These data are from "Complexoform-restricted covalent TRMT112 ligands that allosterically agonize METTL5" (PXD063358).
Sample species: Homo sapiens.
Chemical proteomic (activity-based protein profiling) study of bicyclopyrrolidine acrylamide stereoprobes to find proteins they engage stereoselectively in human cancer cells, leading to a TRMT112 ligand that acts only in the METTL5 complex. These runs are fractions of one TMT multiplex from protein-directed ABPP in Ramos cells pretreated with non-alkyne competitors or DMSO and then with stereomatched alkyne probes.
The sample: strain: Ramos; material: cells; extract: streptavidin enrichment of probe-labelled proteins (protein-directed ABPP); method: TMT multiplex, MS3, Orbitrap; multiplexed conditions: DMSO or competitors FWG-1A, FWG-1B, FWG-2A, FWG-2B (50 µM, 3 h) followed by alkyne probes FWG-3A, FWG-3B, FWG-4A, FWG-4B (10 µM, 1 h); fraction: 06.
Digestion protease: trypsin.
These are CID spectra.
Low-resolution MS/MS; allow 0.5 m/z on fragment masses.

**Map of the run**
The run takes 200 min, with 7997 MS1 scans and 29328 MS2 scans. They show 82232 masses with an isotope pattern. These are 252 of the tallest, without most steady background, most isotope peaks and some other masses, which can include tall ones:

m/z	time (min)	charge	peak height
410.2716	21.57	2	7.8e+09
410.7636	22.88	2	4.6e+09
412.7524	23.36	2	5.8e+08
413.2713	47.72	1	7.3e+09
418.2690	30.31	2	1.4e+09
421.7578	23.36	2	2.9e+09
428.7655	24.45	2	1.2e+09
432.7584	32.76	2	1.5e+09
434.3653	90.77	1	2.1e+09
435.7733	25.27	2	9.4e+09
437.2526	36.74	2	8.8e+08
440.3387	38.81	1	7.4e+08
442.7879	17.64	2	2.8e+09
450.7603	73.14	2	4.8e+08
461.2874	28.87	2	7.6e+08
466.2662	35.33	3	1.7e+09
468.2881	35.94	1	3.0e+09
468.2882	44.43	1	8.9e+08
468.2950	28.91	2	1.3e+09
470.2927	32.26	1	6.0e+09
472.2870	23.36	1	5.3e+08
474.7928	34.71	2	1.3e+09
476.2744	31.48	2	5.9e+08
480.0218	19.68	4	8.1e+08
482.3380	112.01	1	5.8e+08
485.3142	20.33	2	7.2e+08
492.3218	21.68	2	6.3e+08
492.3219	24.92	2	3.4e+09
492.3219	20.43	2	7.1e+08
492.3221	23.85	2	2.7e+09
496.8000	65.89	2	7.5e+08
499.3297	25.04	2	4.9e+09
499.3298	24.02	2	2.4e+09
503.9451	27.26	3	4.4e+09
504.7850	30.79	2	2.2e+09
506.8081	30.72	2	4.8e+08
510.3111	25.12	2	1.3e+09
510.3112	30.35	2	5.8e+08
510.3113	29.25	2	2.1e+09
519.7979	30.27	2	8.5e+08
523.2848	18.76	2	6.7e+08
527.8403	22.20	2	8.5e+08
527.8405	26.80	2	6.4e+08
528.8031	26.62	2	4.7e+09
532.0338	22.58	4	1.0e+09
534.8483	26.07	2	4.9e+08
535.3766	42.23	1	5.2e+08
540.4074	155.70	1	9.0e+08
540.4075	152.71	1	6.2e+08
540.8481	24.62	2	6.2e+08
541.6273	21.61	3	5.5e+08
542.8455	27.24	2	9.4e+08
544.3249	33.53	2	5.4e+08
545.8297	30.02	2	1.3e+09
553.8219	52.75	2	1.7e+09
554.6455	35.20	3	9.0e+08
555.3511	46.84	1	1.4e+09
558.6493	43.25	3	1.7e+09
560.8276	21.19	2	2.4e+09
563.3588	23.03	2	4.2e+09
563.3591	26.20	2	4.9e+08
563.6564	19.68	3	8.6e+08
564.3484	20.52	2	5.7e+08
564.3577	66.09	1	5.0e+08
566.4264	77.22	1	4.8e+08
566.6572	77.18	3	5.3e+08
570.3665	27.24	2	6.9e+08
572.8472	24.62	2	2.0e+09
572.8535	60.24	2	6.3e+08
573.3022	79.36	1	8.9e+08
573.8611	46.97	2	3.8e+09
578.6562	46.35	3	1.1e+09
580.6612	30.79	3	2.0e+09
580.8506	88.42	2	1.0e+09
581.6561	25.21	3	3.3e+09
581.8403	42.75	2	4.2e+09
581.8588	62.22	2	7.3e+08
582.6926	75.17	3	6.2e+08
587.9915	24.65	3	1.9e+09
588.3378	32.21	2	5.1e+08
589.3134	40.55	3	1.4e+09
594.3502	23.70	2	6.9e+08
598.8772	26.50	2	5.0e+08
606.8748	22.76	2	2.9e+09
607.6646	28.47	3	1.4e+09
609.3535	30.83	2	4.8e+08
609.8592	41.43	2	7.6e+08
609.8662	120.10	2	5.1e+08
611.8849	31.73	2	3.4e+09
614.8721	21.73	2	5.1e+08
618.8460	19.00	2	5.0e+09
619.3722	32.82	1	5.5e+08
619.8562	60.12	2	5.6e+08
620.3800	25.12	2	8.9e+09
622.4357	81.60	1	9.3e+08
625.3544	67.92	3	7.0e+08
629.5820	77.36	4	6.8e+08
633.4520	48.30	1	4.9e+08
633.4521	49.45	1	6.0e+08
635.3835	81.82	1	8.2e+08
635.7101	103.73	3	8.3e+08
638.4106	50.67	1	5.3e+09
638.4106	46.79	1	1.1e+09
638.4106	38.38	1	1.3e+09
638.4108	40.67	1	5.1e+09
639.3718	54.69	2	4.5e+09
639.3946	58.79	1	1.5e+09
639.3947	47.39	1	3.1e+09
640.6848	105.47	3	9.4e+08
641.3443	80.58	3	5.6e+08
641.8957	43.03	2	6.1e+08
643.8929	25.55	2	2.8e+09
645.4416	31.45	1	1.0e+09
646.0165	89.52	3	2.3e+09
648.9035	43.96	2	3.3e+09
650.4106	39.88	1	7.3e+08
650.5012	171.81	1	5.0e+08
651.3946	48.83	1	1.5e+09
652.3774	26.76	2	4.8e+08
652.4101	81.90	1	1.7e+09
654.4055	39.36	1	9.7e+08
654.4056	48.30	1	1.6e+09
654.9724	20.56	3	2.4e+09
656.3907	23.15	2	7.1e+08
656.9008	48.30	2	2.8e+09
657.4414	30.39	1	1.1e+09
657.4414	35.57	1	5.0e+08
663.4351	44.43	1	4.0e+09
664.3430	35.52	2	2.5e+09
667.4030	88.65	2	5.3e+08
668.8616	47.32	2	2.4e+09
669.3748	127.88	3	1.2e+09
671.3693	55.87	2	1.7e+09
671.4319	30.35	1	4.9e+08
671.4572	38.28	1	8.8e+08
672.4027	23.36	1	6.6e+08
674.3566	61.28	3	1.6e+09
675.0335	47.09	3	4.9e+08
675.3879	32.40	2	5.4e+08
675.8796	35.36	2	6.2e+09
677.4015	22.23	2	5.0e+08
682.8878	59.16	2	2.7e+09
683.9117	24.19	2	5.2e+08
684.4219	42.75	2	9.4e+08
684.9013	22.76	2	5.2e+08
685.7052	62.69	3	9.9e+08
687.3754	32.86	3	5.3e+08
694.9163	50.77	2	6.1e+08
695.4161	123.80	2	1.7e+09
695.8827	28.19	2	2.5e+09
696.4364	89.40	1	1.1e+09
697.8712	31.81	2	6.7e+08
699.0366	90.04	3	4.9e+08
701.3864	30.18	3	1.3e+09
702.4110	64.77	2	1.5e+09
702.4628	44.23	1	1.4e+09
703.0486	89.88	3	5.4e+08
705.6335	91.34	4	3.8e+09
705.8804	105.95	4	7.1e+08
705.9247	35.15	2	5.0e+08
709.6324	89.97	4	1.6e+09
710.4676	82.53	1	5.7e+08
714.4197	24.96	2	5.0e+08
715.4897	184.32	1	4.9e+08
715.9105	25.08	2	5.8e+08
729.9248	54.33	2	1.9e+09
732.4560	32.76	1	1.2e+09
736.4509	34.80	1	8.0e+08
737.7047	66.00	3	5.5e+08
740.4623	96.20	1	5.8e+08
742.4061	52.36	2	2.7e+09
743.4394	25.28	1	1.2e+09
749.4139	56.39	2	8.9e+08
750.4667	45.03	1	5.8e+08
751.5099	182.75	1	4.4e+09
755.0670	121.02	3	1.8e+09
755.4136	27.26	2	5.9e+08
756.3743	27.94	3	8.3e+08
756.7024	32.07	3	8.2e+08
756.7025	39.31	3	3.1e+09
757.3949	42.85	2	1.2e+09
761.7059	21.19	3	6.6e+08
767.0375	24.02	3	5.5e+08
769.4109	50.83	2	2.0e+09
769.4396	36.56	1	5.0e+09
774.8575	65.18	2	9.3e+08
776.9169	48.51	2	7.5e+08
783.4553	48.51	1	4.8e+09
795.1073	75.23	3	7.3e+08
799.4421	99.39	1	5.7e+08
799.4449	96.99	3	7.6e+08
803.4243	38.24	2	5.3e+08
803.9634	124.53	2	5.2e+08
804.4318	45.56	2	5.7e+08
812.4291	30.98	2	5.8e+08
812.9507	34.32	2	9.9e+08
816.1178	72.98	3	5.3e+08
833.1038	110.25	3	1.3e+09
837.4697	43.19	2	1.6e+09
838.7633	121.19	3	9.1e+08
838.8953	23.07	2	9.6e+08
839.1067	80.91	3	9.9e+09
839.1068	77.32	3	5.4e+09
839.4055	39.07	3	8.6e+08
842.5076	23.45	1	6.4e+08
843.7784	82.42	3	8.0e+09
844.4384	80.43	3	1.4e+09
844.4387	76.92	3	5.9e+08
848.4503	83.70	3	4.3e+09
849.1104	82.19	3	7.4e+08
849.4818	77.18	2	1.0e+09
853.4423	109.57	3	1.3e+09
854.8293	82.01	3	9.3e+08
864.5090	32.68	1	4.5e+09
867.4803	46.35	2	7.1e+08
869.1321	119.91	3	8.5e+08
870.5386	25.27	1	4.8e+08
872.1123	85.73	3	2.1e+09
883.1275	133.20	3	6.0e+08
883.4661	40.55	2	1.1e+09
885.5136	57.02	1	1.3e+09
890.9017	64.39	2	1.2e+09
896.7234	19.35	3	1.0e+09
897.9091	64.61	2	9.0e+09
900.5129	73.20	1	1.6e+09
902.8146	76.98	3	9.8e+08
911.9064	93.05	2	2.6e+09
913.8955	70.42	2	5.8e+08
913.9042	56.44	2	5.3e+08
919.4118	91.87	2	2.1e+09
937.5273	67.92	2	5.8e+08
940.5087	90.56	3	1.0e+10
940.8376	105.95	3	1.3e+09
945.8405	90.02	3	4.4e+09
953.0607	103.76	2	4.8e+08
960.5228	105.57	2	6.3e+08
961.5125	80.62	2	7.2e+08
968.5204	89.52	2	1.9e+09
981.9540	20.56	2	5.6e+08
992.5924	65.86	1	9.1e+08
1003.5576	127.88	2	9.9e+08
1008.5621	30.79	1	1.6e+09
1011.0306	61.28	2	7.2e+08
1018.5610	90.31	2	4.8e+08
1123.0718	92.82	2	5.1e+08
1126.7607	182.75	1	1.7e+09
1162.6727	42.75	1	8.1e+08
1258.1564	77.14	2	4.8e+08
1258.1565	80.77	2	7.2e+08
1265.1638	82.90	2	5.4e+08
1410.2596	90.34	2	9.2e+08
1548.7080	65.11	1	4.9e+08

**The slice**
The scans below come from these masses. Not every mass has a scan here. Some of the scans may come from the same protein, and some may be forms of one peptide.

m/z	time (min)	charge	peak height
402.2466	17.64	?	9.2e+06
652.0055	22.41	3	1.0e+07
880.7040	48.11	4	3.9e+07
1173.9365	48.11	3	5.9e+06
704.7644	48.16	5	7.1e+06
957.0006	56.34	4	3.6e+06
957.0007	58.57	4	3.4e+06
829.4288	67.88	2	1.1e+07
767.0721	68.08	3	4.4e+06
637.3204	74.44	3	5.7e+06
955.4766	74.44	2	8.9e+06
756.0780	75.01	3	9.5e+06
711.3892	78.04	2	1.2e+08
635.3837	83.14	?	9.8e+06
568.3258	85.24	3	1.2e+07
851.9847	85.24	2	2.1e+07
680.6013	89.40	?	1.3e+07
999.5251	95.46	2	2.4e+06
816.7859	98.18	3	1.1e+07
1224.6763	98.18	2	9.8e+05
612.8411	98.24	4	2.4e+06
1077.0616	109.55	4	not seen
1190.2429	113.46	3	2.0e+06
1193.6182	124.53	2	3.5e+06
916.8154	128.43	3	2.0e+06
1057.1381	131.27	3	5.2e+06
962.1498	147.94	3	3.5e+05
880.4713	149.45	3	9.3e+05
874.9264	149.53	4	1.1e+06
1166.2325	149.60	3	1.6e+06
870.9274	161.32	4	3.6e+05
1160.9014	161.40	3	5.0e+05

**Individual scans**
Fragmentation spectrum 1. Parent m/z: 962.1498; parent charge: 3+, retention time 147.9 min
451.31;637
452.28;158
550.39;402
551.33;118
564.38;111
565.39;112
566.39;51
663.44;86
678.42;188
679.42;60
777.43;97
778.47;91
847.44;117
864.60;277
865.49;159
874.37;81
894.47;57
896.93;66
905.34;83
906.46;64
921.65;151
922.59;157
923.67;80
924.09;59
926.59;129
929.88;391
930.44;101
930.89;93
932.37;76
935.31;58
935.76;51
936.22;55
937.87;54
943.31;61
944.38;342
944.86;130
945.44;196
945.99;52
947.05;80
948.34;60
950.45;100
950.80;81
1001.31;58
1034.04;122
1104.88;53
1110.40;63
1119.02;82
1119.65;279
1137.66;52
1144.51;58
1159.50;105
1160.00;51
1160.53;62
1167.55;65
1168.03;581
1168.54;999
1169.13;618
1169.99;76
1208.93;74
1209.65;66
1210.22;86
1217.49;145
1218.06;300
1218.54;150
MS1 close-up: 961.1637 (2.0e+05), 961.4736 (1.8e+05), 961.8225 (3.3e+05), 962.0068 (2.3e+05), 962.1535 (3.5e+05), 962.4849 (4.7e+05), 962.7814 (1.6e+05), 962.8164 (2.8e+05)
Identified fragments: nothing assigned
Call: none found

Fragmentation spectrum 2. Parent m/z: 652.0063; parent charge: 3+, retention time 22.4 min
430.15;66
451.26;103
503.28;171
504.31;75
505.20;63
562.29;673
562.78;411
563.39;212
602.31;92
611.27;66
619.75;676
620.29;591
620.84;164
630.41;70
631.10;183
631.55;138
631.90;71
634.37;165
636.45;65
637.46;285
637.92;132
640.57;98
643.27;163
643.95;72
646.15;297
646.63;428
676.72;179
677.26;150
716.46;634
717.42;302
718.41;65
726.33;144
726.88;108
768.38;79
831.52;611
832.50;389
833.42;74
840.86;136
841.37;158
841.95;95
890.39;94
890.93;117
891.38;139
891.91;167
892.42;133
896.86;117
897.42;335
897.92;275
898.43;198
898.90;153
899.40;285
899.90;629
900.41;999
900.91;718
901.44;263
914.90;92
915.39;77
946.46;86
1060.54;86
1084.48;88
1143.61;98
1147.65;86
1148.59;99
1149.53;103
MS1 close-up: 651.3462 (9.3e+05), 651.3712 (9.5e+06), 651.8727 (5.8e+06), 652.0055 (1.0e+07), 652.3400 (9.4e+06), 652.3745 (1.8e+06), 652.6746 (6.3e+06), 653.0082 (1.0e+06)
Identified fragments:
  503.28 y4
  602.31 y5 +V
  716.46 y6 +N
  831.52 y7 +D
  946.46 y8 +D
  1060.54 y9 +N
  562.29 b7^2+
  619.75 b8^2+ +D
  677.26 b9^2+ +N
  726.33 b10^2+ +V
  841.37 b12^2+ +TQ
  890.93 b13^2+ +V
  646.15 parent-18^3+
  504.31 y4 M+1
  717.42 y6 M+1
  832.50 y7 M+1
Call: [TMTpro]-RFNTANDDNVTQVR
How sure: 99%
Other contenders: none
Source protein: Catalase (CAT, P04040)

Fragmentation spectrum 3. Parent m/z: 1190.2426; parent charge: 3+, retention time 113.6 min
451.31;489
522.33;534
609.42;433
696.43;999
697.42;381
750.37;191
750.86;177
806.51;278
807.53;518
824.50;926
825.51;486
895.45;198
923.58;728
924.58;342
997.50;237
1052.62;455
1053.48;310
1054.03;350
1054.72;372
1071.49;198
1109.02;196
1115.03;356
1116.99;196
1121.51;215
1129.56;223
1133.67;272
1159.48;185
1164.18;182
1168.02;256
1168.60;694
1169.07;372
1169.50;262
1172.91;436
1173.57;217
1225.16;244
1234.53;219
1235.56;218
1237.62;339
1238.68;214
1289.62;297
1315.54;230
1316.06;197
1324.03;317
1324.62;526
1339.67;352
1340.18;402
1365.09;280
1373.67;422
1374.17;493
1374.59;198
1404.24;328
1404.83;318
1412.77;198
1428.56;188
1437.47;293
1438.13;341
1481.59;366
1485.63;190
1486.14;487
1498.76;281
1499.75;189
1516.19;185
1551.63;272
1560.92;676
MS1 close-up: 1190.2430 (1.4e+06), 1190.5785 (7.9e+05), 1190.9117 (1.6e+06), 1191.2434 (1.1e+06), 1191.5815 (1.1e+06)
Identified fragments:
  451.31 y1 +K[TMTpro]
  522.33 y2 +A
  609.42 y3 +S
  696.43 y4 +S
  824.50 y5 +Q
  923.58 y6 +V
  1052.62 y7 +E
  1237.62 y9 +GQ
  1324.62 y10 +S
  1498.76 y12 +SS
  750.37 y12^2+
  1054.03 y17^2+
  1168.02 y19^2+ +TQ
  1339.67 y22^2+ +TQI
  1485.63 y24^2+ +YE
  1121.51 b9
  1234.53 b10 +I
  1324.03 b23^2+
  1437.47 b25^2+ +VQ
  806.51 y5-18
  697.42 y4 M+1
  825.51 y5 M+1
  924.58 y6 M+1
  1053.48 y7 M+1
  1238.68 y9 M+1
  1499.75 y12 M+1
Call: DIENQYETQITQIEHEVSSSGQEVQSSAK[TMTpro]
How sure: 99%
Other contenders: none
Source protein: Keratin, type I cytoskeletal 9 (KRT9, P35527) (or a close relative), a common contaminant

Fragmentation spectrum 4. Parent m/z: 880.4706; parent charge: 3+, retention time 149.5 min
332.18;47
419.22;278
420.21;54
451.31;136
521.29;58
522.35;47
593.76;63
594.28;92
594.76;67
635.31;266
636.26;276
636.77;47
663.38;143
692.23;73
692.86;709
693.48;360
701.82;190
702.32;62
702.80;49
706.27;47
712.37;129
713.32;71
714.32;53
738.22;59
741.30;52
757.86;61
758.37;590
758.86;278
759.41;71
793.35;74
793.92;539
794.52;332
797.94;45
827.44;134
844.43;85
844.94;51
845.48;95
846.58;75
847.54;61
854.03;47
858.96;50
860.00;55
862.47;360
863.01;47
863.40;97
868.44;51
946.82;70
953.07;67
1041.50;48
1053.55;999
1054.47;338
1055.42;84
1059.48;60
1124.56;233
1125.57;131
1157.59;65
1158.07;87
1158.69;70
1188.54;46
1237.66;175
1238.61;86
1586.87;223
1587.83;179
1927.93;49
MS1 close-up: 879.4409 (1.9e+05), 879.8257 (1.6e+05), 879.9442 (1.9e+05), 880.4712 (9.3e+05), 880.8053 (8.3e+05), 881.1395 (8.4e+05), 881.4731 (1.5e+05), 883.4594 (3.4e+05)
Identified fragments:
  419.22 y3 +PFR
  712.37 y6 +PPV
  827.44 y7 +D
  1053.55 y9 +PE
  1124.56 y10 +A
  1237.66 y11 +L
  845.48 b6
  1041.50 b8 +PV
  521.29 b8^2+
  1188.54 b9 +F
  701.82 b11^2+ +TI
  758.37 b12^2+ +L
  1586.87 b13 +A
  793.92 b13^2+
  1927.93 b16 +PED
  692.86 b11-18^2+
  420.21 y3 M+1
  713.32 y6 M+1
  1054.47 y9 M+1
  1125.57 y10 M+1
  1238.61 y11 M+1
  1587.83 b13 M+1
Call: [TMTpro]-GAPAEDPVFTILAPEDPPVPFR
How sure: 90%
Other contenders: none
Source protein: UPF0449 protein C19orf25 (C19orf25, Q9UFG5)

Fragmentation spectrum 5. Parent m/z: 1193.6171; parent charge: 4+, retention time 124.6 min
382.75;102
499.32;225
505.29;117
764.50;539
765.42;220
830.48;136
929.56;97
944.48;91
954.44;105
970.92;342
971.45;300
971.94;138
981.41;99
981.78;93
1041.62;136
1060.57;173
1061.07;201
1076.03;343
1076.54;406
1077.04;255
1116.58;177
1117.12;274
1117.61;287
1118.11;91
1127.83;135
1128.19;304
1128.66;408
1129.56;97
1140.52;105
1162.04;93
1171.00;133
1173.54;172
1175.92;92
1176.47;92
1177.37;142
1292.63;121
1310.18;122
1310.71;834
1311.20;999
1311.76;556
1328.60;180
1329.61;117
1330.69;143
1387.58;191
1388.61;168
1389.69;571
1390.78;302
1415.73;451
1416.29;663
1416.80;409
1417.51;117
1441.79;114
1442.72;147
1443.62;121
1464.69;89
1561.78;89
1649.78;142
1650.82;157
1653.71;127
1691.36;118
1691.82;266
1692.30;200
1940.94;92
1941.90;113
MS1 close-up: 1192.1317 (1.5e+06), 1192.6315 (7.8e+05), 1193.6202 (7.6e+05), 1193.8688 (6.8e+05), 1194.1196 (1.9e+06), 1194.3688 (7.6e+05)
Identified fragments:
  499.32 y4
  764.50 y7 +PPA
  382.75 y7^2+
  1464.69 y13
  1940.94 y17
  970.92 y17^2+
  1076.03 y19^2+ +PI
  1292.63 y20^2+ +K[TMTpro]
  1561.78 y25^2+
  1041.62 y25^3+
  1691.82 y27^2+ +PY
  1128.19 y27^3+
  1171.00 y28^3+ +E
  505.29 b2 +[TMTpro]-SI
  830.48 b5 +PVE
  929.56 b6 +V
  1173.54 b8 +DE
  1389.69 b10 +SE
  1649.78 b12 +PY
  1311.20 b18^2+
  1416.29 b20^2+ +PI
  1653.71 b24^2+
  765.42 y7 M+1
  1390.78 b10 M+1
  1650.82 b12 M+1
  1941.90 y17 M+1
Call: [TMTpro]-SIPVEVDESEPYPSQLLK[TMTpro]PIPEYSPEEESEPPAPNIR selected as M+1
How sure: 90%
Other contenders: none
Source protein: E3 ubiquitin ligase TRAF3IP2 (TRAF3IP2, O43734)

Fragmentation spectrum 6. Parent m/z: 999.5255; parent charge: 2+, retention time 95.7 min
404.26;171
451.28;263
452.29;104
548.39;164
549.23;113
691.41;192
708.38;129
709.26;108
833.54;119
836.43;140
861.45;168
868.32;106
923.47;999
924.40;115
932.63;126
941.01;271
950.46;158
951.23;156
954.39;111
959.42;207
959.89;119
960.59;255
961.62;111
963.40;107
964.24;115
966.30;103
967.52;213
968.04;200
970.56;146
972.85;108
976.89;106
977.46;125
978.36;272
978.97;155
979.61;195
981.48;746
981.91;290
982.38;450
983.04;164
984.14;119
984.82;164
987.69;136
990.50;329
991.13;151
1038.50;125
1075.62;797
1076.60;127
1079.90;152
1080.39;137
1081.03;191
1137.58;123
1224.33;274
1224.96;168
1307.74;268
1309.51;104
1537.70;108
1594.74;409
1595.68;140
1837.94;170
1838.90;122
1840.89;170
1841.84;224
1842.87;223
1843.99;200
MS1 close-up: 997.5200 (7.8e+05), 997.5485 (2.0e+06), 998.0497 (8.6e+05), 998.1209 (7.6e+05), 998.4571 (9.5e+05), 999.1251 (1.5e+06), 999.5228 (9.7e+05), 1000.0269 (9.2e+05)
Identified fragments:
  836.43 y7
  923.47 y8 +S
  1038.50 y9 +D
  1137.58 y10 +V
  1307.74 y12 +GL
  1537.70 y14 +TE
  1594.74 y15 +G
  404.26 b1 +[TMTpro]-V
  691.41 b4 +GTE
  861.45 b6 +GL
  960.59 b7 +V
  1075.62 b8 +D
  833.54 a6
  932.63 a7
  990.50 parent-18^2+
  924.40 y8 M+1
  961.62 b7 M+1
  1076.60 b8 M+1
  1595.68 y15 M+1
Call: [TMTpro]-VGTEGLVDSFSQGLER
How sure: 99%
Other contenders: none
Source protein: Serine/threonine-protein phosphatase 6 regulatory subunit 2 (PPP6R2, O75170)

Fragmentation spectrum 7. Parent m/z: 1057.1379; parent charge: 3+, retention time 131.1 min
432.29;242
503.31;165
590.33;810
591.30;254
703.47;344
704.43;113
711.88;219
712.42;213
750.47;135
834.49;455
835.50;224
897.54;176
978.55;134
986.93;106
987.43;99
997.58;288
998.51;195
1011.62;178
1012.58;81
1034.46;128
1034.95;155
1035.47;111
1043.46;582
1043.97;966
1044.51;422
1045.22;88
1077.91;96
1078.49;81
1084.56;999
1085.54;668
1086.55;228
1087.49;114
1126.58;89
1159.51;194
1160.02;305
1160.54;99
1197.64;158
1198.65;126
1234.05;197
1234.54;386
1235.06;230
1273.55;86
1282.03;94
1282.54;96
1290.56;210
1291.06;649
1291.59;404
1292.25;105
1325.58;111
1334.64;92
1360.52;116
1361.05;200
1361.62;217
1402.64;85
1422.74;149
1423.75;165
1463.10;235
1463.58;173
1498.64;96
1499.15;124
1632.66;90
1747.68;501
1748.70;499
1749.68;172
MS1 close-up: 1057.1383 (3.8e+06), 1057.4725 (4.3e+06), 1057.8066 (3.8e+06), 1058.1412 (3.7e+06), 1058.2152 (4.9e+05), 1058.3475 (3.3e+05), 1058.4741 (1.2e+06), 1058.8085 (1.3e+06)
Identified fragments:
  432.29 y3 +WAR
  503.31 y4 +A
  590.33 y5 +S
  703.47 y6 +I
  834.49 y7 +M
  997.58 y8 +Y
  1084.56 y9 +S
  1197.64 y10 +I
  1422.74 y12 +PQ
  711.88 y12^2+
  750.47 b4
  897.54 b5 +F
  1011.62 b6 +N
  1126.58 b7 +D
  1273.55 b8 +M[Oxidation]
  1402.64 b9 +E
  1632.66 b11 +DD
  1747.68 b12 +D
  986.93 b14^2+ +PQ
  1043.46 b15^2+ +I
  1234.05 b18^2+ +SYM
  1291.06 b19^2+ +I
  1034.46 b15-18^2+
  1159.51 b17-18^2+
  591.30 y5 M+1
  704.43 y6 M+1
  835.50 y7 M+1
  998.51 y8 M+1
  1012.58 b6 M+1
  1085.54 y9 M+1
  1198.65 y10 M+1
  1423.75 y12 M+1
  1748.70 b12 M+1
Call: [TMTpro]-TQTDFNDM[Oxidation]EDDDPQISYMISAWAR
How sure: 99%
Other contenders: none
Source protein: Importin-5 (IPO5, O00410)

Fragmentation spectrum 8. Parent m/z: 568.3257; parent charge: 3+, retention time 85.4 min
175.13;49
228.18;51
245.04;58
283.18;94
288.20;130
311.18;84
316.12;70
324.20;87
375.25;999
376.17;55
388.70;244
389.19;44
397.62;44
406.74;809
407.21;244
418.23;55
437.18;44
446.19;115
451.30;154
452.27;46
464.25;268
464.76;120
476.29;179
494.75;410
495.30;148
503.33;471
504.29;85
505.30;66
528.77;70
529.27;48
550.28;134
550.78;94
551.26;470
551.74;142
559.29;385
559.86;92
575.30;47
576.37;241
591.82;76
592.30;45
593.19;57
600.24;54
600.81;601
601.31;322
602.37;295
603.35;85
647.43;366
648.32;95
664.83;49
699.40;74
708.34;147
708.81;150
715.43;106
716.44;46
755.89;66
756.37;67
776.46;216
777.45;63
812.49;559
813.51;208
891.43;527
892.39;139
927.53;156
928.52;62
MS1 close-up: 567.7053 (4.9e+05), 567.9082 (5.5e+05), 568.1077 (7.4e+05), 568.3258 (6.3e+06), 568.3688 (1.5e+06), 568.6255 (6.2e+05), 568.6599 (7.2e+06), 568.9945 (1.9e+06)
Identified fragments:
  175.13 y1 +R
  288.20 y2 +L
  375.25 y3 +S
  503.33 y4 +Q
  602.37 y5 +V
  715.43 y6 +L
  812.49 y7 +P
  406.74 y7^2+
  927.53 y8 +D
  464.25 y8^2+
  528.77 y9^2+ +E
  418.23 b1 +[TMTpro]-L
  576.37 b3 +SA
  647.43 b4 +A
  776.46 b5 +E
  891.43 b6 +D
  446.19 b6^2+
  494.75 b7^2+ +P
  551.26 b8^2+ +L
  600.81 b9^2+ +V
  664.83 b10^2+ +Q
  708.81 b11^2+ +S
  699.40 b11-18^2+
  755.89 b12-18^2+
  376.17 y3 M+1
  504.29 y4 M+1
  603.35 y5 M+1
  648.32 b4 M+1
  716.44 y6 M+1
  777.45 b5 M+1
  813.51 y7 M+1
  892.39 b6 M+1
  928.52 y8 M+1
Call: [TMTpro]-LSAAEDPLVQSLR
How sure: 99%
Other contenders: none
Source protein: Lanosterol synthase (LSS, P48449)

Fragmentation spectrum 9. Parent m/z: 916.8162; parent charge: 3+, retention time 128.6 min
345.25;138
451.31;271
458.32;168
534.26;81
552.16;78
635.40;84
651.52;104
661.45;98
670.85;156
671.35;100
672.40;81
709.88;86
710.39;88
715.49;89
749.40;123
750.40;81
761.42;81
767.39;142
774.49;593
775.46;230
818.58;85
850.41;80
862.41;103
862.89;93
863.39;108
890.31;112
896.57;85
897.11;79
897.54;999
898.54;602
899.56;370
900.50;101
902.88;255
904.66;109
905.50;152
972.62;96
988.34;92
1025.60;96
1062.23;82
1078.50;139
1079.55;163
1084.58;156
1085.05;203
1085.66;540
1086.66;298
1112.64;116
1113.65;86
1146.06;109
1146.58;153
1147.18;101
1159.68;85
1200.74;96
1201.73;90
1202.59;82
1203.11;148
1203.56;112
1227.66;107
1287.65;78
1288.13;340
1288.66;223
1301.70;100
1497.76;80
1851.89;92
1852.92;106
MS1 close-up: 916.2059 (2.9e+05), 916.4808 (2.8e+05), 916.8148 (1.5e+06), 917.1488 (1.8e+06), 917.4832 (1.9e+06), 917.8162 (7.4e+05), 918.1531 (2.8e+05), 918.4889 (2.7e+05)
Identified fragments:
  345.25 y3 +GIR
  458.32 y4 +L
  672.40 y6 +DV
  897.54 y8 +PQ
  1025.60 y9 +Q
  1112.64 y10 +S
  1227.66 y11 +D
  988.34 y18^2+
  661.45 b4
  774.49 b5 +L
  972.62 b7 +PT
  1085.66 b8 +I
  1200.74 b9 +D
  1301.70 b10 +T
  651.52 b10^2+
  761.42 b12^2+ +GY
  862.41 b14^2+ +DS
  1851.89 b15 +Q
  1146.06 b19^2+
  1203.11 b20^2+ +L
  1288.13 b22^2+ +GI
  715.49 y13-18^2+
  670.85 b11-18^2+
  775.46 b5 M+1
  898.54 y8 M+1
  1086.66 b8 M+1
  1113.65 y10 M+1
  1201.73 b9 M+1
  1852.92 b15 M+1
Call: [TMTpro]-AGLDLPTIDTGYDSQPQDVLGIR
How sure: 99%
Other contenders: none
Source protein: E3 ubiquitin ligase TRAF3IP2 (TRAF3IP2, O43734)

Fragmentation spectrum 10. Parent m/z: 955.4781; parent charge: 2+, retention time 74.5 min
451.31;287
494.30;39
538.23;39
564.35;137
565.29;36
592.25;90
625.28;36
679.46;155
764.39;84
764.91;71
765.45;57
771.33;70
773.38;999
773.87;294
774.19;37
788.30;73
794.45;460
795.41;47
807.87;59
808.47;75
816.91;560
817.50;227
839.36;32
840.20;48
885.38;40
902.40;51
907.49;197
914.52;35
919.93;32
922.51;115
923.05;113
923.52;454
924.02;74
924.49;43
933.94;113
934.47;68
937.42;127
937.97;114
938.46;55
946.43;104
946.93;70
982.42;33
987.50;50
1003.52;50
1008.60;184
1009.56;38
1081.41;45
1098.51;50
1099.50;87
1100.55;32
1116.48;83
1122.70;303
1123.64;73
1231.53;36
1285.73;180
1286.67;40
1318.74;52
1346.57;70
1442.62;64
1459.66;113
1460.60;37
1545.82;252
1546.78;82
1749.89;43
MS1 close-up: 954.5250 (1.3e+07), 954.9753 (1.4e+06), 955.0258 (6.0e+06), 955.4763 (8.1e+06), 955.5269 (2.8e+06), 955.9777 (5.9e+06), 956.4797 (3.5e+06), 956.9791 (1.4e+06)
Identified fragments:
  451.31 y1 +K[TMTpro]
  564.35 y2 +L
  679.46 y3 +D
  794.45 y4 +D
  907.49 y5 +I
  1008.60 y6 +T
  1122.70 y7 +N
  1285.73 y8 +Y
  1545.82 y10 +PY
  773.38 y10^2+
  816.91 y11^2+ +S
  625.28 b5
  788.30 b6 +Y
  902.40 b7 +N
  1003.52 b8 +T
  1116.48 b9 +I
  1231.53 b10 +D
  1346.57 b11 +D
  1459.66 b12 +L
  764.39 y10-18^2+
  771.33 b6-17
  885.38 b7-17
  1098.51 b9-18
  1099.50 b9-17
  1442.62 b12-17
  946.43 parent-18^2+
  565.29 y2 M+1
  795.41 y4 M+1
  1009.56 y6 M+1
  1100.55 b9-17 M+1
  1123.64 y7 M+1
  1286.67 y8 M+1
  1460.60 b12 M+1
  1546.78 y10 M+1
Call: NYSPYYNTIDDLK[TMTpro]
How sure: 99%
Other contenders: none
Source protein: Keratin, type I cytoskeletal 9 (KRT9, P35527) (or a close relative), a common contaminant

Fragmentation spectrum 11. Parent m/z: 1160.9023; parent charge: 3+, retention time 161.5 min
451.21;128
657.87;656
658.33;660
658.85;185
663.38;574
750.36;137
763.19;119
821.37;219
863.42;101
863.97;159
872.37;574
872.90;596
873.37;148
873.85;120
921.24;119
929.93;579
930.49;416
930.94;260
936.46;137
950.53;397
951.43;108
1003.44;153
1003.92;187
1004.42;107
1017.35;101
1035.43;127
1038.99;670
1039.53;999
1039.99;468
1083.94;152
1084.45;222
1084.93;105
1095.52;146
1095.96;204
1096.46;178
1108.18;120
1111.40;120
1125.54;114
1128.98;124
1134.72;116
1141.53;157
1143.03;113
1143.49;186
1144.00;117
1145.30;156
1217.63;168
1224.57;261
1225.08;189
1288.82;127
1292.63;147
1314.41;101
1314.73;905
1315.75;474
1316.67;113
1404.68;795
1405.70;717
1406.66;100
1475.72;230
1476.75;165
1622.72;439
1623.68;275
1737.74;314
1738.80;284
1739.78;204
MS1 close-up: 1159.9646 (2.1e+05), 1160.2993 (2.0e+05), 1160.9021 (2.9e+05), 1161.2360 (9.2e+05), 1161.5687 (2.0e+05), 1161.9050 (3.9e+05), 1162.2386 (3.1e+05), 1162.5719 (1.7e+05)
Identified fragments:
  451.21 y1 +K[TMTpro]
  663.38 y3 +PD
  750.36 y4 +S
  821.37 y5 +A
  950.53 y6 +E
  1217.63 y9 +PGI
  1314.73 y10 +P
  658.33 y10^2+
  872.90 y14^2+
  929.93 y15^2+ +D
  1003.92 y16^2+ +F
  1038.99 y17^2+ +A
  1095.96 y18^2+ +I
  1224.57 y20^2+ +EQ
  1404.68 b12
  1475.72 b13 +A
  1622.72 b14 +F
  1737.74 b15 +D
  1084.45 b19^2+
  863.42 y14-18^2+
  951.43 y6 M+1
  1315.75 y10 M+1
  1405.70 b12 M+1
  1476.75 b13 M+1
  1623.68 b14 M+1
  1738.80 b15 M+1
Call: NPVNYFAEVEQIAFDPSNMPPGIEASPDK[TMTpro]
How sure: 90%
Other contenders: none
Source protein: Catalase (CAT, P04040)

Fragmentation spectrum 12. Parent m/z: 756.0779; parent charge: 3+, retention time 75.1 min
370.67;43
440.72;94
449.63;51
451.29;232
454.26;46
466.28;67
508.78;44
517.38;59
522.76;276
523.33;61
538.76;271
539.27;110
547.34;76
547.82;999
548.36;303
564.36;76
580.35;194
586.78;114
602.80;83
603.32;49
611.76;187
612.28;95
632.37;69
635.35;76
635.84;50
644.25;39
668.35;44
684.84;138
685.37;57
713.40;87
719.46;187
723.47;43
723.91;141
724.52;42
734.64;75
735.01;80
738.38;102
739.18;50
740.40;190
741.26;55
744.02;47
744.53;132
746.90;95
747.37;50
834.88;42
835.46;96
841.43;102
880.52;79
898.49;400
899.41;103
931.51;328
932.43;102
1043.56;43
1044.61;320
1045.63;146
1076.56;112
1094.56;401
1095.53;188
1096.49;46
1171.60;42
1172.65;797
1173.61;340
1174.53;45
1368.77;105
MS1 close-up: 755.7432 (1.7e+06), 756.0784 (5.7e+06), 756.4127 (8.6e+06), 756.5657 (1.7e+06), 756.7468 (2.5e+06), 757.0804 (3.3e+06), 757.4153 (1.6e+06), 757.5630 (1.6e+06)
Identified fragments:
  451.29 y1 +K[TMTpro]
  580.35 y2 +E
  740.40 y3 +C[Carbamidomethyl]
  370.67 y3^2+
  841.43 y4 +T
  898.49 y5 +G
  1094.56 y7 +PV
  547.82 y7^2+
  611.76 y8^2+ +Q
  668.35 y9^2+ +I
  517.38 b2 +[TMTpro]-LV
  632.37 b3 +D
  719.46 b4 +S
  931.51 b6 +PD
  1044.61 b7 +I
  522.76 b7^2+
  1172.65 b8 +Q
  586.78 b8^2+
  635.35 b9^2+ +P
  1368.77 b10 +V
  684.84 b10^2+
  713.40 b11^2+ +G
  723.47 y3-17
  880.52 y5-18
  1076.56 y7-18
  538.76 y7-18^2+
  602.80 y8-18^2+
  741.26 y3 M+1
  899.41 y5 M+1
  932.43 b6 M+1
  1045.63 b7 M+1
  1095.53 y7 M+1
  1173.61 b8 M+1
Call: [TMTpro]-LVDSPDIQPVGTC[Carbamidomethyl]EK[TMTpro]
How sure: 99%
Other contenders: none
Source protein: Sex comb on midleg-like protein 2 (SCML2, Q9UQR0)

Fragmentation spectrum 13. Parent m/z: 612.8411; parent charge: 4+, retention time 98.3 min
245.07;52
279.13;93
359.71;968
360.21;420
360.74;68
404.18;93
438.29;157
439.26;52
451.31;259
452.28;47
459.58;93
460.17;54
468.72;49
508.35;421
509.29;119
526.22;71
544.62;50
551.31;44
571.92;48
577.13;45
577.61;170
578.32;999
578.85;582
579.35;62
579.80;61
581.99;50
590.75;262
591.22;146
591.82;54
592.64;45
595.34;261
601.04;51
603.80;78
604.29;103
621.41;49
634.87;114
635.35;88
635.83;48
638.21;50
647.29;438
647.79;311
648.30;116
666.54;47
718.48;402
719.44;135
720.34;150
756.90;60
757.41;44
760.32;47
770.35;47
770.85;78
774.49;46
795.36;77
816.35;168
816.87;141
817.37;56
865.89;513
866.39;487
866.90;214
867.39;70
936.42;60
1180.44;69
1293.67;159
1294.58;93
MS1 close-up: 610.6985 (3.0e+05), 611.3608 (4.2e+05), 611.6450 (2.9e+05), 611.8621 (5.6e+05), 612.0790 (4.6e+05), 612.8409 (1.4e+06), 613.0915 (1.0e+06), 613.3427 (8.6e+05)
Identified fragments:
  451.31 y1 +K[TMTpro]
  508.35 y2 +G
  621.41 y3 +I
  718.48 y4 +P
  359.71 y4^2+
  578.32 y8^2+
  634.87 y9^2+ +I
  756.90 y11^2+ +DE
  720.34 b4
  404.18 b5^2+ +S
  936.42 b6 +E
  1180.44 b8 +DE
  590.75 b8^2+
  1293.67 b9 +I
  647.29 b9^2+
  816.35 b12^2+ +PQL
  865.89 b13^2+ +V
  604.29 y3-17
  452.28 y1 M+1
  509.29 y2 M+1
  719.44 y4 M+1
  1294.58 b9 M+1
Call: [TMTpro]-ATNESEDEIPQLVPIGK[TMTpro]
How sure: 99%
Other contenders: none
Source protein: Ribosomal L1 domain-containing protein 1 (RSL1D1, O76021)

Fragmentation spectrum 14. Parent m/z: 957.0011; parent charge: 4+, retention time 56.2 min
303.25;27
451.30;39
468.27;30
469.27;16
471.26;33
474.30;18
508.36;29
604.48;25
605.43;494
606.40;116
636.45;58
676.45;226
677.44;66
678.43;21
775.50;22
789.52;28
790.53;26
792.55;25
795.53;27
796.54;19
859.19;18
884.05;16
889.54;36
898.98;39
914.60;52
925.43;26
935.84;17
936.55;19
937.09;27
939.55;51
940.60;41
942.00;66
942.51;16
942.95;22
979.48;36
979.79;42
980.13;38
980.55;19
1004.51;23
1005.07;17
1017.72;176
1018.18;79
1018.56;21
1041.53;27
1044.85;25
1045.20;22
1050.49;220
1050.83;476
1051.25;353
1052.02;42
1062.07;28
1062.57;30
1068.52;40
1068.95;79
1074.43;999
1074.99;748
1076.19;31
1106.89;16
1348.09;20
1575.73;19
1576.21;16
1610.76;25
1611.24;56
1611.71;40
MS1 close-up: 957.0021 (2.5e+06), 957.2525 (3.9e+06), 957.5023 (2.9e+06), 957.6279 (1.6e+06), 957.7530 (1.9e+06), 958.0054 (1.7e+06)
Identified fragments:
  451.30 y1 +K[TMTpro]
  508.36 y2 +G
  605.43 y3 +P
  303.25 y3^2+
  676.45 y4 +A
  775.50 y5 +V
  889.54 y6 +N
  1062.07 b13^2+
  1017.72 b22^3+
  1050.83 b23^3+ +V
  1610.76 b24^2+ +A
  1074.43 b24^3+
  606.40 y3 M+1
  677.44 y4 M+1
Call: [TMTpro]-N[Deamidated]HK[TMTpro]EEM[Oxidation]SQLTGQNSGDVNVEINVAPGK[TMTpro]
How sure: 25%
Other contenders: [TMTpro]-NHK[TMTpro]EEM[Oxidation]SQLTGQN[Deamidated]SGDVNVEINVAPGK[TMTpro] (20%); [TMTpro]-NHK[TMTpro]EEM[Oxidation]SQ[Deamidated]LTGQNSGDVNVEINVAPGK[TMTpro] (15%); [TMTpro]-NHK[TMTpro]EEM[Oxidation]SQLTGQ[Deamidated]NSGDVNVEINVAPGK[TMTpro] (15%)
The doubt is over which residue is modified.
Source protein: Keratin, type I cytoskeletal 9 (KRT9, P35527) (or a close relative), a common contaminant, if the peptide is right

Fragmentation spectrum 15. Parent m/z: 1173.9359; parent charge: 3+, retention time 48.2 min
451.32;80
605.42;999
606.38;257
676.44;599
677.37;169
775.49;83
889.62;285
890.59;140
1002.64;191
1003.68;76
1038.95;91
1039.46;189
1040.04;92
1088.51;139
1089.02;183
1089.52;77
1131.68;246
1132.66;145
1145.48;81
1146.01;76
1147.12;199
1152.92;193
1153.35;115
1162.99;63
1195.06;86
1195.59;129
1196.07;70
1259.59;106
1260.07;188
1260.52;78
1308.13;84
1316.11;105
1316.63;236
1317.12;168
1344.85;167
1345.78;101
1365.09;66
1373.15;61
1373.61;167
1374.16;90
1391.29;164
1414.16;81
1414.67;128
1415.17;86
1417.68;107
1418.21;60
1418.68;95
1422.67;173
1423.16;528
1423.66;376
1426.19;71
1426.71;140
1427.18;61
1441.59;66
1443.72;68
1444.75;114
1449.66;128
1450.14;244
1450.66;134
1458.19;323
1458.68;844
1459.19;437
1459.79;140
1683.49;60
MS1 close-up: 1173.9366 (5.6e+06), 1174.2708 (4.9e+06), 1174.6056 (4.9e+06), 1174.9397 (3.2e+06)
Identified fragments:
  451.32 y1 +K[TMTpro]
  605.42 y3 +PG
  676.44 y4 +A
  775.49 y5 +V
  889.62 y6 +N
  1002.64 y7 +I
  1131.68 y8 +E
  1344.85 y10 +NV
  1443.72 y11 +V
  1417.68 b9
  1039.46 b16^2+
  1088.51 b17^2+ +V
  1145.48 b18^2+ +N
  1195.06 b19^2+ +V
  1260.07 b20^2+ +E
  1316.63 b21^2+ +I
  1373.61 b22^2+ +N
  1423.16 b23^2+ +V
  1458.68 b24^2+ +A
  1414.16 b23-17^2+ or b23-18^2+
  606.38 y3 M+1
  677.37 y4 M+1
  890.59 y6 M+1
  1003.68 y7 M+1
  1132.66 y8 M+1
  1345.78 y10 M+1
Call: NHK[TMTpro]EEM[Oxidation]SQLTGQNSGDVNVEINVAPGK[TMTpro]
How sure: 98%
Other contenders: none
Source protein: Keratin, type I cytoskeletal 9 (KRT9, P35527) (or a close relative), a common contaminant

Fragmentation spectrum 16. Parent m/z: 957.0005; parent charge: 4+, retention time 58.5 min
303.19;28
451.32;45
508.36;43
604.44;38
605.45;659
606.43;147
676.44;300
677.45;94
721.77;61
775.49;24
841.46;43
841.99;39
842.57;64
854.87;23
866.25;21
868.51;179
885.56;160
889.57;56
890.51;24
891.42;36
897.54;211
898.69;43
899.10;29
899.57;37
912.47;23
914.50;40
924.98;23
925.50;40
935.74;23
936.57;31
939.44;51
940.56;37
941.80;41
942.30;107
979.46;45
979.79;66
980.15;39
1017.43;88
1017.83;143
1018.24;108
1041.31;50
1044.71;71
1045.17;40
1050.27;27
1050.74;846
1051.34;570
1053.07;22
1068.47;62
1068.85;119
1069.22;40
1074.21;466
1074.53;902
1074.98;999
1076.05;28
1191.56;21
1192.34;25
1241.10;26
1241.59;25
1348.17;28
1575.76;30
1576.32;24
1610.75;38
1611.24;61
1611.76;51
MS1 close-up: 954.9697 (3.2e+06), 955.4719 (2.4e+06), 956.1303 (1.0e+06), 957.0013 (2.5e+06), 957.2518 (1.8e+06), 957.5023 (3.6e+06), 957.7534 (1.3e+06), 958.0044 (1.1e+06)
Identified fragments:
  451.32 y1 +K[TMTpro]
  508.36 y2 +G
  605.45 y3 +P
  303.19 y3^2+
  676.44 y4 +A
  775.49 y5 +V
  889.57 y6 +N
  912.47 b10^2+
  1191.56 b16^2+
  1241.10 b17^2+ +V
  1017.83 b22^3+
  1050.74 b23^3+ +V
  1610.75 b24^2+ +A
  1074.53 b24^3+
  606.43 y3 M+1
  677.45 y4 M+1
  890.51 y6 M+1
Call: [TMTpro]-N[Deamidated]HK[TMTpro]EEM[Oxidation]SQLTGQNSGDVNVEINVAPGK[TMTpro]
How sure: 30%
Other contenders: [TMTpro]-NHK[TMTpro]EEM[Oxidation]SQLTGQN[Deamidated]SGDVNVEINVAPGK[TMTpro] (20%); [TMTpro]-NHK[TMTpro]EEM[Oxidation]SQ[Deamidated]LTGQNSGDVNVEINVAPGK[TMTpro] (20%); [TMTpro]-NHK[TMTpro]EEM[Oxidation]SQLTGQ[Deamidated]NSGDVNVEINVAPGK[TMTpro] (15%)
The doubt is over which residue is modified.
Source protein: Keratin, type I cytoskeletal 9 (KRT9, P35527) (or a close relative), a common contaminant

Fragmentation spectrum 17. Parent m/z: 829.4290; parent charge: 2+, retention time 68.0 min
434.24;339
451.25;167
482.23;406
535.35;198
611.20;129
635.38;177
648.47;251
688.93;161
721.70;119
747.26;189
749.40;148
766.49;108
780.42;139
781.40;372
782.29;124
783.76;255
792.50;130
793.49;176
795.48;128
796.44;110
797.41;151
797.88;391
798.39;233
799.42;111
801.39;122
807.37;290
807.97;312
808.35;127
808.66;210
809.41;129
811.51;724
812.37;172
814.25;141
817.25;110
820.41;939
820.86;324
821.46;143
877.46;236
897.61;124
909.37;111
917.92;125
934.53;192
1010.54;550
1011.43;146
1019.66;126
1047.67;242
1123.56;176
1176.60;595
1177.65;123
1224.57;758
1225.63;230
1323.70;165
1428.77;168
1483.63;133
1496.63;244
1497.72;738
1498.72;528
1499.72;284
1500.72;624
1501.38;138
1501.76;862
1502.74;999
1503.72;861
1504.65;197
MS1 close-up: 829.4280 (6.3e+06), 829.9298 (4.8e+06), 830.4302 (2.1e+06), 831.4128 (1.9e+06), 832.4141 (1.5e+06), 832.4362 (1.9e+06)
Identified fragments:
  482.23 y3 +FC[Carbamidomethyl]R
  611.20 y4 +E
  781.40 y6 +GL
  909.37 y7 +Q
  1010.54 y8 +T
  1123.56 y9 +L
  1224.57 y10 +T
  434.24 b1 +[TMTpro]-E
  535.35 b2 +T
  648.47 b3 +L
  749.40 b4 +T
  877.46 b5 +Q
  934.53 b6 +G
  1047.67 b7 +L
  1176.60 b8 +E
  1323.70 b9 +F
  1483.63 b10 +C[Carbamidomethyl]
  1019.66 a7
  820.41 parent-18^2+
  782.29 y6 M+1
  1011.43 y8 M+1
  1177.65 b8 M+1
  1225.63 y10 M+1
Call: [TMTpro]-ETLTQGLEFC[Carbamidomethyl]R
How sure: 99%
Other contenders: none
Source protein: Lanosterol synthase (LSS, P48449)

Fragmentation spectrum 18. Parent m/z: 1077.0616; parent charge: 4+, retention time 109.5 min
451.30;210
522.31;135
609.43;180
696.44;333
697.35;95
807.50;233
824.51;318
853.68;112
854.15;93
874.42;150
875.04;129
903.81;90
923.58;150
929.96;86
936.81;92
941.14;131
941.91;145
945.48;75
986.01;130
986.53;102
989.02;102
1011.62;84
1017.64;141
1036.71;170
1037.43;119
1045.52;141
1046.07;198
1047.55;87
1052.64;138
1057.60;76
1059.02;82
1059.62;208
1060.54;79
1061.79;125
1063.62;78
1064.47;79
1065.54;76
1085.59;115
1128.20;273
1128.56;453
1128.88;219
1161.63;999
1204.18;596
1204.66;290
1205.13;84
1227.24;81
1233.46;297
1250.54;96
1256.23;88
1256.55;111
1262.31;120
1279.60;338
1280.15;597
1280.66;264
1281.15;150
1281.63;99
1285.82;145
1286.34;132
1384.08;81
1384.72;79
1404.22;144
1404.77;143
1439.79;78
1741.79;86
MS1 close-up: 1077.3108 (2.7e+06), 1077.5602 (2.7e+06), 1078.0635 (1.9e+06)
Against scan 3, this peptide measures about 736.51 Da heavier. Recurring here: that scan's y1, y2, y3, y4, y5, y6 and y7.
Identified fragments:
  451.30 y1 +K[TMTpro]
  522.31 y2 +A
  609.43 y3 +S
  696.44 y4 +S
  824.51 y5 +Q
  923.58 y6 +V
  1052.64 y7 +E
  986.01 b11^2+
  1036.71 b12^2+ +T
  903.81 b17^3+
  1085.59 b23^3+
  1128.56 b24^3+ +E
  1741.79 b25^2+ +V
  1161.63 b25^3+
  1204.18 b26^3+ +Q
  1262.31 b28^3+ +SS
  1285.82 b29^3+ +A
  807.50 y5-17
  697.35 y4 M+1
Call: [TMTpro]-K[TMTpro]DIENQYETQITQIEHEVSSSGQEVQSSAK[TMTpro]
How sure: 90%
Other contenders: none
Source protein: Keratin, type I cytoskeletal 9 (KRT9, P35527) (or a close relative), a common contaminant

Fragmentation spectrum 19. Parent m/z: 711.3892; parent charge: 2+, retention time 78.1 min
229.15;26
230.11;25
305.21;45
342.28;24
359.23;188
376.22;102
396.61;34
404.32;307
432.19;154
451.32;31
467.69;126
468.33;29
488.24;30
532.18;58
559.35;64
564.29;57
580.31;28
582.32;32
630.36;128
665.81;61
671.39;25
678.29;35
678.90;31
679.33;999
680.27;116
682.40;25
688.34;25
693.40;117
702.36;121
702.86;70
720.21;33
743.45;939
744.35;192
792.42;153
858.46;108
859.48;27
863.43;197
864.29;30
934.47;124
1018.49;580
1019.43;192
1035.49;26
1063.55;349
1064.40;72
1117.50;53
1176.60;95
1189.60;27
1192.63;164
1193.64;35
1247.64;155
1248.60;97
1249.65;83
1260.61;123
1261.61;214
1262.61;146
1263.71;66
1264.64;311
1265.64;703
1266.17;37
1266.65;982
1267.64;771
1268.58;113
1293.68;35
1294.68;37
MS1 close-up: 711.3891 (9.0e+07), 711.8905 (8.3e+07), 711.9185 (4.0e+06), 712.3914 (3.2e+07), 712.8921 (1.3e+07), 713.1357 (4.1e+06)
Identified fragments:
  359.23 y3 +LAR
  488.24 y4 +E
  559.35 y5 +A
  630.36 y6 +A
  743.45 y7 +I
  858.46 y8 +D
  1018.49 y9 +C[Carbamidomethyl]
  404.32 b1 +[TMTpro]-V
  564.29 b2 +C[Carbamidomethyl]
  679.33 b3 +D
  792.42 b4 +I
  863.43 b5 +A
  934.47 b6 +A
  1063.55 b7 +E
  1176.60 b8 +L
  1247.64 b9 +A
  229.15 y2-17
  342.28 y3-17
  376.22 a1
  1035.49 a7
  702.36 parent-18^2+
  680.27 b3 M+1
  744.35 y7 M+1
  859.48 y8 M+1
  864.29 b5 M+1
  1019.43 y9 M+1
  1064.40 b7 M+1
  1248.60 b9 M+1
Call: [TMTpro]-VC[Carbamidomethyl]DIAAELAR
How sure: 99%
Other contenders: none
Source protein: Importin-5 (IPO5, O00410)

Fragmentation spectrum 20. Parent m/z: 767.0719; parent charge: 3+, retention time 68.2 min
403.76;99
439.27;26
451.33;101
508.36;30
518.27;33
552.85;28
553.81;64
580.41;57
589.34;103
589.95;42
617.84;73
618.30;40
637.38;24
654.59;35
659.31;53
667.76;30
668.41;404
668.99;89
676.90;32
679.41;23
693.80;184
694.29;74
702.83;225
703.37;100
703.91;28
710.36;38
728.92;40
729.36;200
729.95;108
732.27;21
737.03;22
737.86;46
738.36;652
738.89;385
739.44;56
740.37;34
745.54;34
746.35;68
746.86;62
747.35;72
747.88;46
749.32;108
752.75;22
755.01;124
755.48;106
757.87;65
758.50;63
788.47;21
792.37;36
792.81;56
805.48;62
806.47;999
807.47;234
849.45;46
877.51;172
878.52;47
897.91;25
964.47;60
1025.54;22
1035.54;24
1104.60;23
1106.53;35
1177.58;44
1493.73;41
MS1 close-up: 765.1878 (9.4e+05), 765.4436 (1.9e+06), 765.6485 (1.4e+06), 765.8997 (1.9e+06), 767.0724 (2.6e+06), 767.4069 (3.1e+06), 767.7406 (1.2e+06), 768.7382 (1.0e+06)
Identified fragments:
  451.33 y1 +K[TMTpro]
  580.41 y2 +E
  806.47 y4 +PE
  403.76 y4^2+
  877.51 y5 +A
  439.27 y5^2+
  964.47 y6 +S
  849.45 b6
  1035.54 b7 +W
  1106.53 b8 +A
  1177.58 b9 +A
  589.34 b9^2+
  617.84 b10^2+ +G
  668.41 b11^2+ +T
  1493.73 b13 +SA
  747.35 b13^2+
  788.47 y4-18
  702.83 b12-18^2+
  738.36 b13-18^2+
  807.47 y4 M+1
  878.52 y5 M+1
Call: [TMTpro]-DVGSSVWAAGTSAPEEK[TMTpro]
How sure: 99%
Other contenders: none
Source protein: Serine/threonine-protein phosphatase 6 regulatory subunit 2 (PPP6R2, O75170)

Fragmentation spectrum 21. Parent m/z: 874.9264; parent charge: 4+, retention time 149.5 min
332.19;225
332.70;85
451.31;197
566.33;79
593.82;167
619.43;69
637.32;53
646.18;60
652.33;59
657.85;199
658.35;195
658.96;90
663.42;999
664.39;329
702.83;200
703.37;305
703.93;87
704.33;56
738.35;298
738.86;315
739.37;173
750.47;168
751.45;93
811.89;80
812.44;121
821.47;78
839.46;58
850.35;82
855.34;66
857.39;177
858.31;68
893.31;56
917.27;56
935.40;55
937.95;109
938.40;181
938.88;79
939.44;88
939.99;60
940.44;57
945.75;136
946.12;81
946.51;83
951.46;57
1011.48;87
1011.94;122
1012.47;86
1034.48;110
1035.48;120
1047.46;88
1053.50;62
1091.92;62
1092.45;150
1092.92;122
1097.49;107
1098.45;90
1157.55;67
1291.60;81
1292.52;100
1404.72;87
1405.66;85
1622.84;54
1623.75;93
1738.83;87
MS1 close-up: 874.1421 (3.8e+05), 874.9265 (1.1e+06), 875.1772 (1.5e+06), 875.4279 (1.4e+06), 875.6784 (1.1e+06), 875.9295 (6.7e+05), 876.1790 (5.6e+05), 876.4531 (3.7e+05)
Relative to scan 11, the neutral mass is about 15.99 Da heavier. Shared peaks include that scan's b12, b14, y1, y3, y4, y5 and y10^2+. Moved by the same mass, divided by the ion's charge: scan 11's b19^2+ to 1092.45, y15^2+ to 938.40, y16^2+ to 1011.94, y17^2+ to 1047.46.
Identified fragments:
  451.31 y1 +K[TMTpro]
  566.33 y2 +D
  663.42 y3 +P
  332.19 y3^2+
  750.47 y4 +S
  821.47 y5 +A
  657.85 y10^2+
  938.40 y15^2+
  1011.94 y16^2+ +F
  1047.46 y17^2+ +A
  935.40 b8
  1034.48 b9 +V
  1291.60 b11 +EQ
  1404.72 b12 +I
  702.83 b12^2+
  738.35 b13^2+ +A
  1622.84 b14 +F
  811.89 b14^2+
  1092.45 b19^2+
  664.39 y3 M+1
  751.45 y4 M+1
  1405.66 b12 M+1
Call: NPVNYFAEVEQIAFDPSNM[Oxidation]PPGIEASPDK[TMTpro]
How sure: 90%
Other contenders: none
Source protein: Catalase (CAT, P04040)

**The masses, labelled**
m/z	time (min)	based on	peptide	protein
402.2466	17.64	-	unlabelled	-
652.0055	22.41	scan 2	[TMTpro]-RFNTANDDNVTQVR	CAT
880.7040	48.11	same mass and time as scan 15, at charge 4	NHK[TMTpro]EEM[Oxidation]SQLTGQNSGDVNVEINVAPGK[TMTpro]	KRT9 (or a close relative), a contaminant
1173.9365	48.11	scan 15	NHK[TMTpro]EEM[Oxidation]SQLTGQNSGDVNVEINVAPGK[TMTpro]	KRT9 (or a close relative), a contaminant
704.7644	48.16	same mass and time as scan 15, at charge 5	NHK[TMTpro]EEM[Oxidation]SQLTGQNSGDVNVEINVAPGK[TMTpro]	KRT9 (or a close relative), a contaminant
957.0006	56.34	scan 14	[TMTpro]-N[Deamidated]HK[TMTpro]EEM[Oxidation]SQLTGQNSGDVNVEINVAPGK[TMTpro] (only a guess)	KRT9 (or a close relative), a contaminant, if the peptide is right
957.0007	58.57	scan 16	[TMTpro]-N[Deamidated]HK[TMTpro]EEM[Oxidation]SQLTGQNSGDVNVEINVAPGK[TMTpro] (site uncertain)	KRT9 (or a close relative), a contaminant
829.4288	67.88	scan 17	[TMTpro]-ETLTQGLEFC[Carbamidomethyl]R	LSS
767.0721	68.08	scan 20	[TMTpro]-DVGSSVWAAGTSAPEEK[TMTpro]	PPP6R2
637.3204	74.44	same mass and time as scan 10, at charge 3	NYSPYYNTIDDLK[TMTpro]	KRT9 (or a close relative), a contaminant
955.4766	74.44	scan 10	NYSPYYNTIDDLK[TMTpro]	KRT9 (or a close relative), a contaminant
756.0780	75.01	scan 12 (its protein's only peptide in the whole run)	[TMTpro]-LVDSPDIQPVGTC[Carbamidomethyl]EK[TMTpro]	SCML2 (rests on one peptide)
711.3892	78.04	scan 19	[TMTpro]-VC[Carbamidomethyl]DIAAELAR	IPO5
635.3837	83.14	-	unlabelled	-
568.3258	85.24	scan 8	[TMTpro]-LSAAEDPLVQSLR	LSS
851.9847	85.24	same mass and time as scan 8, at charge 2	[TMTpro]-LSAAEDPLVQSLR	LSS
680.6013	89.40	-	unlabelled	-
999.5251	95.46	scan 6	[TMTpro]-VGTEGLVDSFSQGLER	PPP6R2
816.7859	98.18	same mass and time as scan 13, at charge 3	[TMTpro]-ATNESEDEIPQLVPIGK[TMTpro]	RSL1D1
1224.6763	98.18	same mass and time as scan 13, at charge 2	[TMTpro]-ATNESEDEIPQLVPIGK[TMTpro]	RSL1D1
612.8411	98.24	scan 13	[TMTpro]-ATNESEDEIPQLVPIGK[TMTpro]	RSL1D1
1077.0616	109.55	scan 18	[TMTpro]-K[TMTpro]DIENQYETQITQIEHEVSSSGQEVQSSAK[TMTpro]	KRT9 (or a close relative), a contaminant
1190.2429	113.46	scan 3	DIENQYETQITQIEHEVSSSGQEVQSSAK[TMTpro]	KRT9 (or a close relative), a contaminant
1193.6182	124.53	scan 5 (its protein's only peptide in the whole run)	[TMTpro]-SIPVEVDESEPYPSQLLK[TMTpro]PIPEYSPEEESEPPAPNIR selected as M+1	TRAF3IP2 (rests on one peptide)
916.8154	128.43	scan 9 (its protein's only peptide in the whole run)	[TMTpro]-AGLDLPTIDTGYDSQPQDVLGIR	TRAF3IP2 (rests on one peptide)
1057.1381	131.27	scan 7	[TMTpro]-TQTDFNDM[Oxidation]EDDDPQISYMISAWAR	IPO5
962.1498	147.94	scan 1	unlabelled	-
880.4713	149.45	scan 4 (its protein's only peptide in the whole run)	[TMTpro]-GAPAEDPVFTILAPEDPPVPFR	C19orf25 (rests on one peptide)
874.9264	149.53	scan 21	NPVNYFAEVEQIAFDPSNM[Oxidation]PPGIEASPDK[TMTpro]	CAT
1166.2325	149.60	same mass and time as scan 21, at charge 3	NPVNYFAEVEQIAFDPSNM[Oxidation]PPGIEASPDK[TMTpro]	CAT
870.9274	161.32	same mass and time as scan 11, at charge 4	NPVNYFAEVEQIAFDPSNMPPGIEASPDK[TMTpro]	CAT
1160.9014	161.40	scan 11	NPVNYFAEVEQIAFDPSNMPPGIEASPDK[TMTpro]	CAT

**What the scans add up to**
- Scans 2, 11 and 21: 2 peptides of Catalase (CAT, P04040). These scans cover residues 321-349 and 431-444 of its 527 residues.
- Scans 3, 10, 15, 16 and 18: 4 peptides of Keratin, type I cytoskeletal 9 (KRT9, P35527), a common contaminant. These scans cover residues 200-212, 291-317 and 339-368 of its 623 residues. Scan 14 may belong here too.
- Scans 5 and 9: 2 peptides of E3 ubiquitin ligase TRAF3IP2 (TRAF3IP2, O43734). These scans cover residues 13-49 and 197-219 of its 574 residues.
- Scans 6 and 20: 2 peptides of Serine/threonine-protein phosphatase 6 regulatory subunit 2 (PPP6R2, O75170). These scans cover residues 281-296 and 733-749 of its 966 residues.
- Scans 7 and 19: 2 peptides of Importin-5 (IPO5, O00410). These scans cover residues 109-118 and 587-610 of its 1097 residues.
- Scans 8 and 17: 2 peptides of Lanosterol synthase (LSS, P48449). These scans cover residues 248-260 and 558-568 of its 732 residues.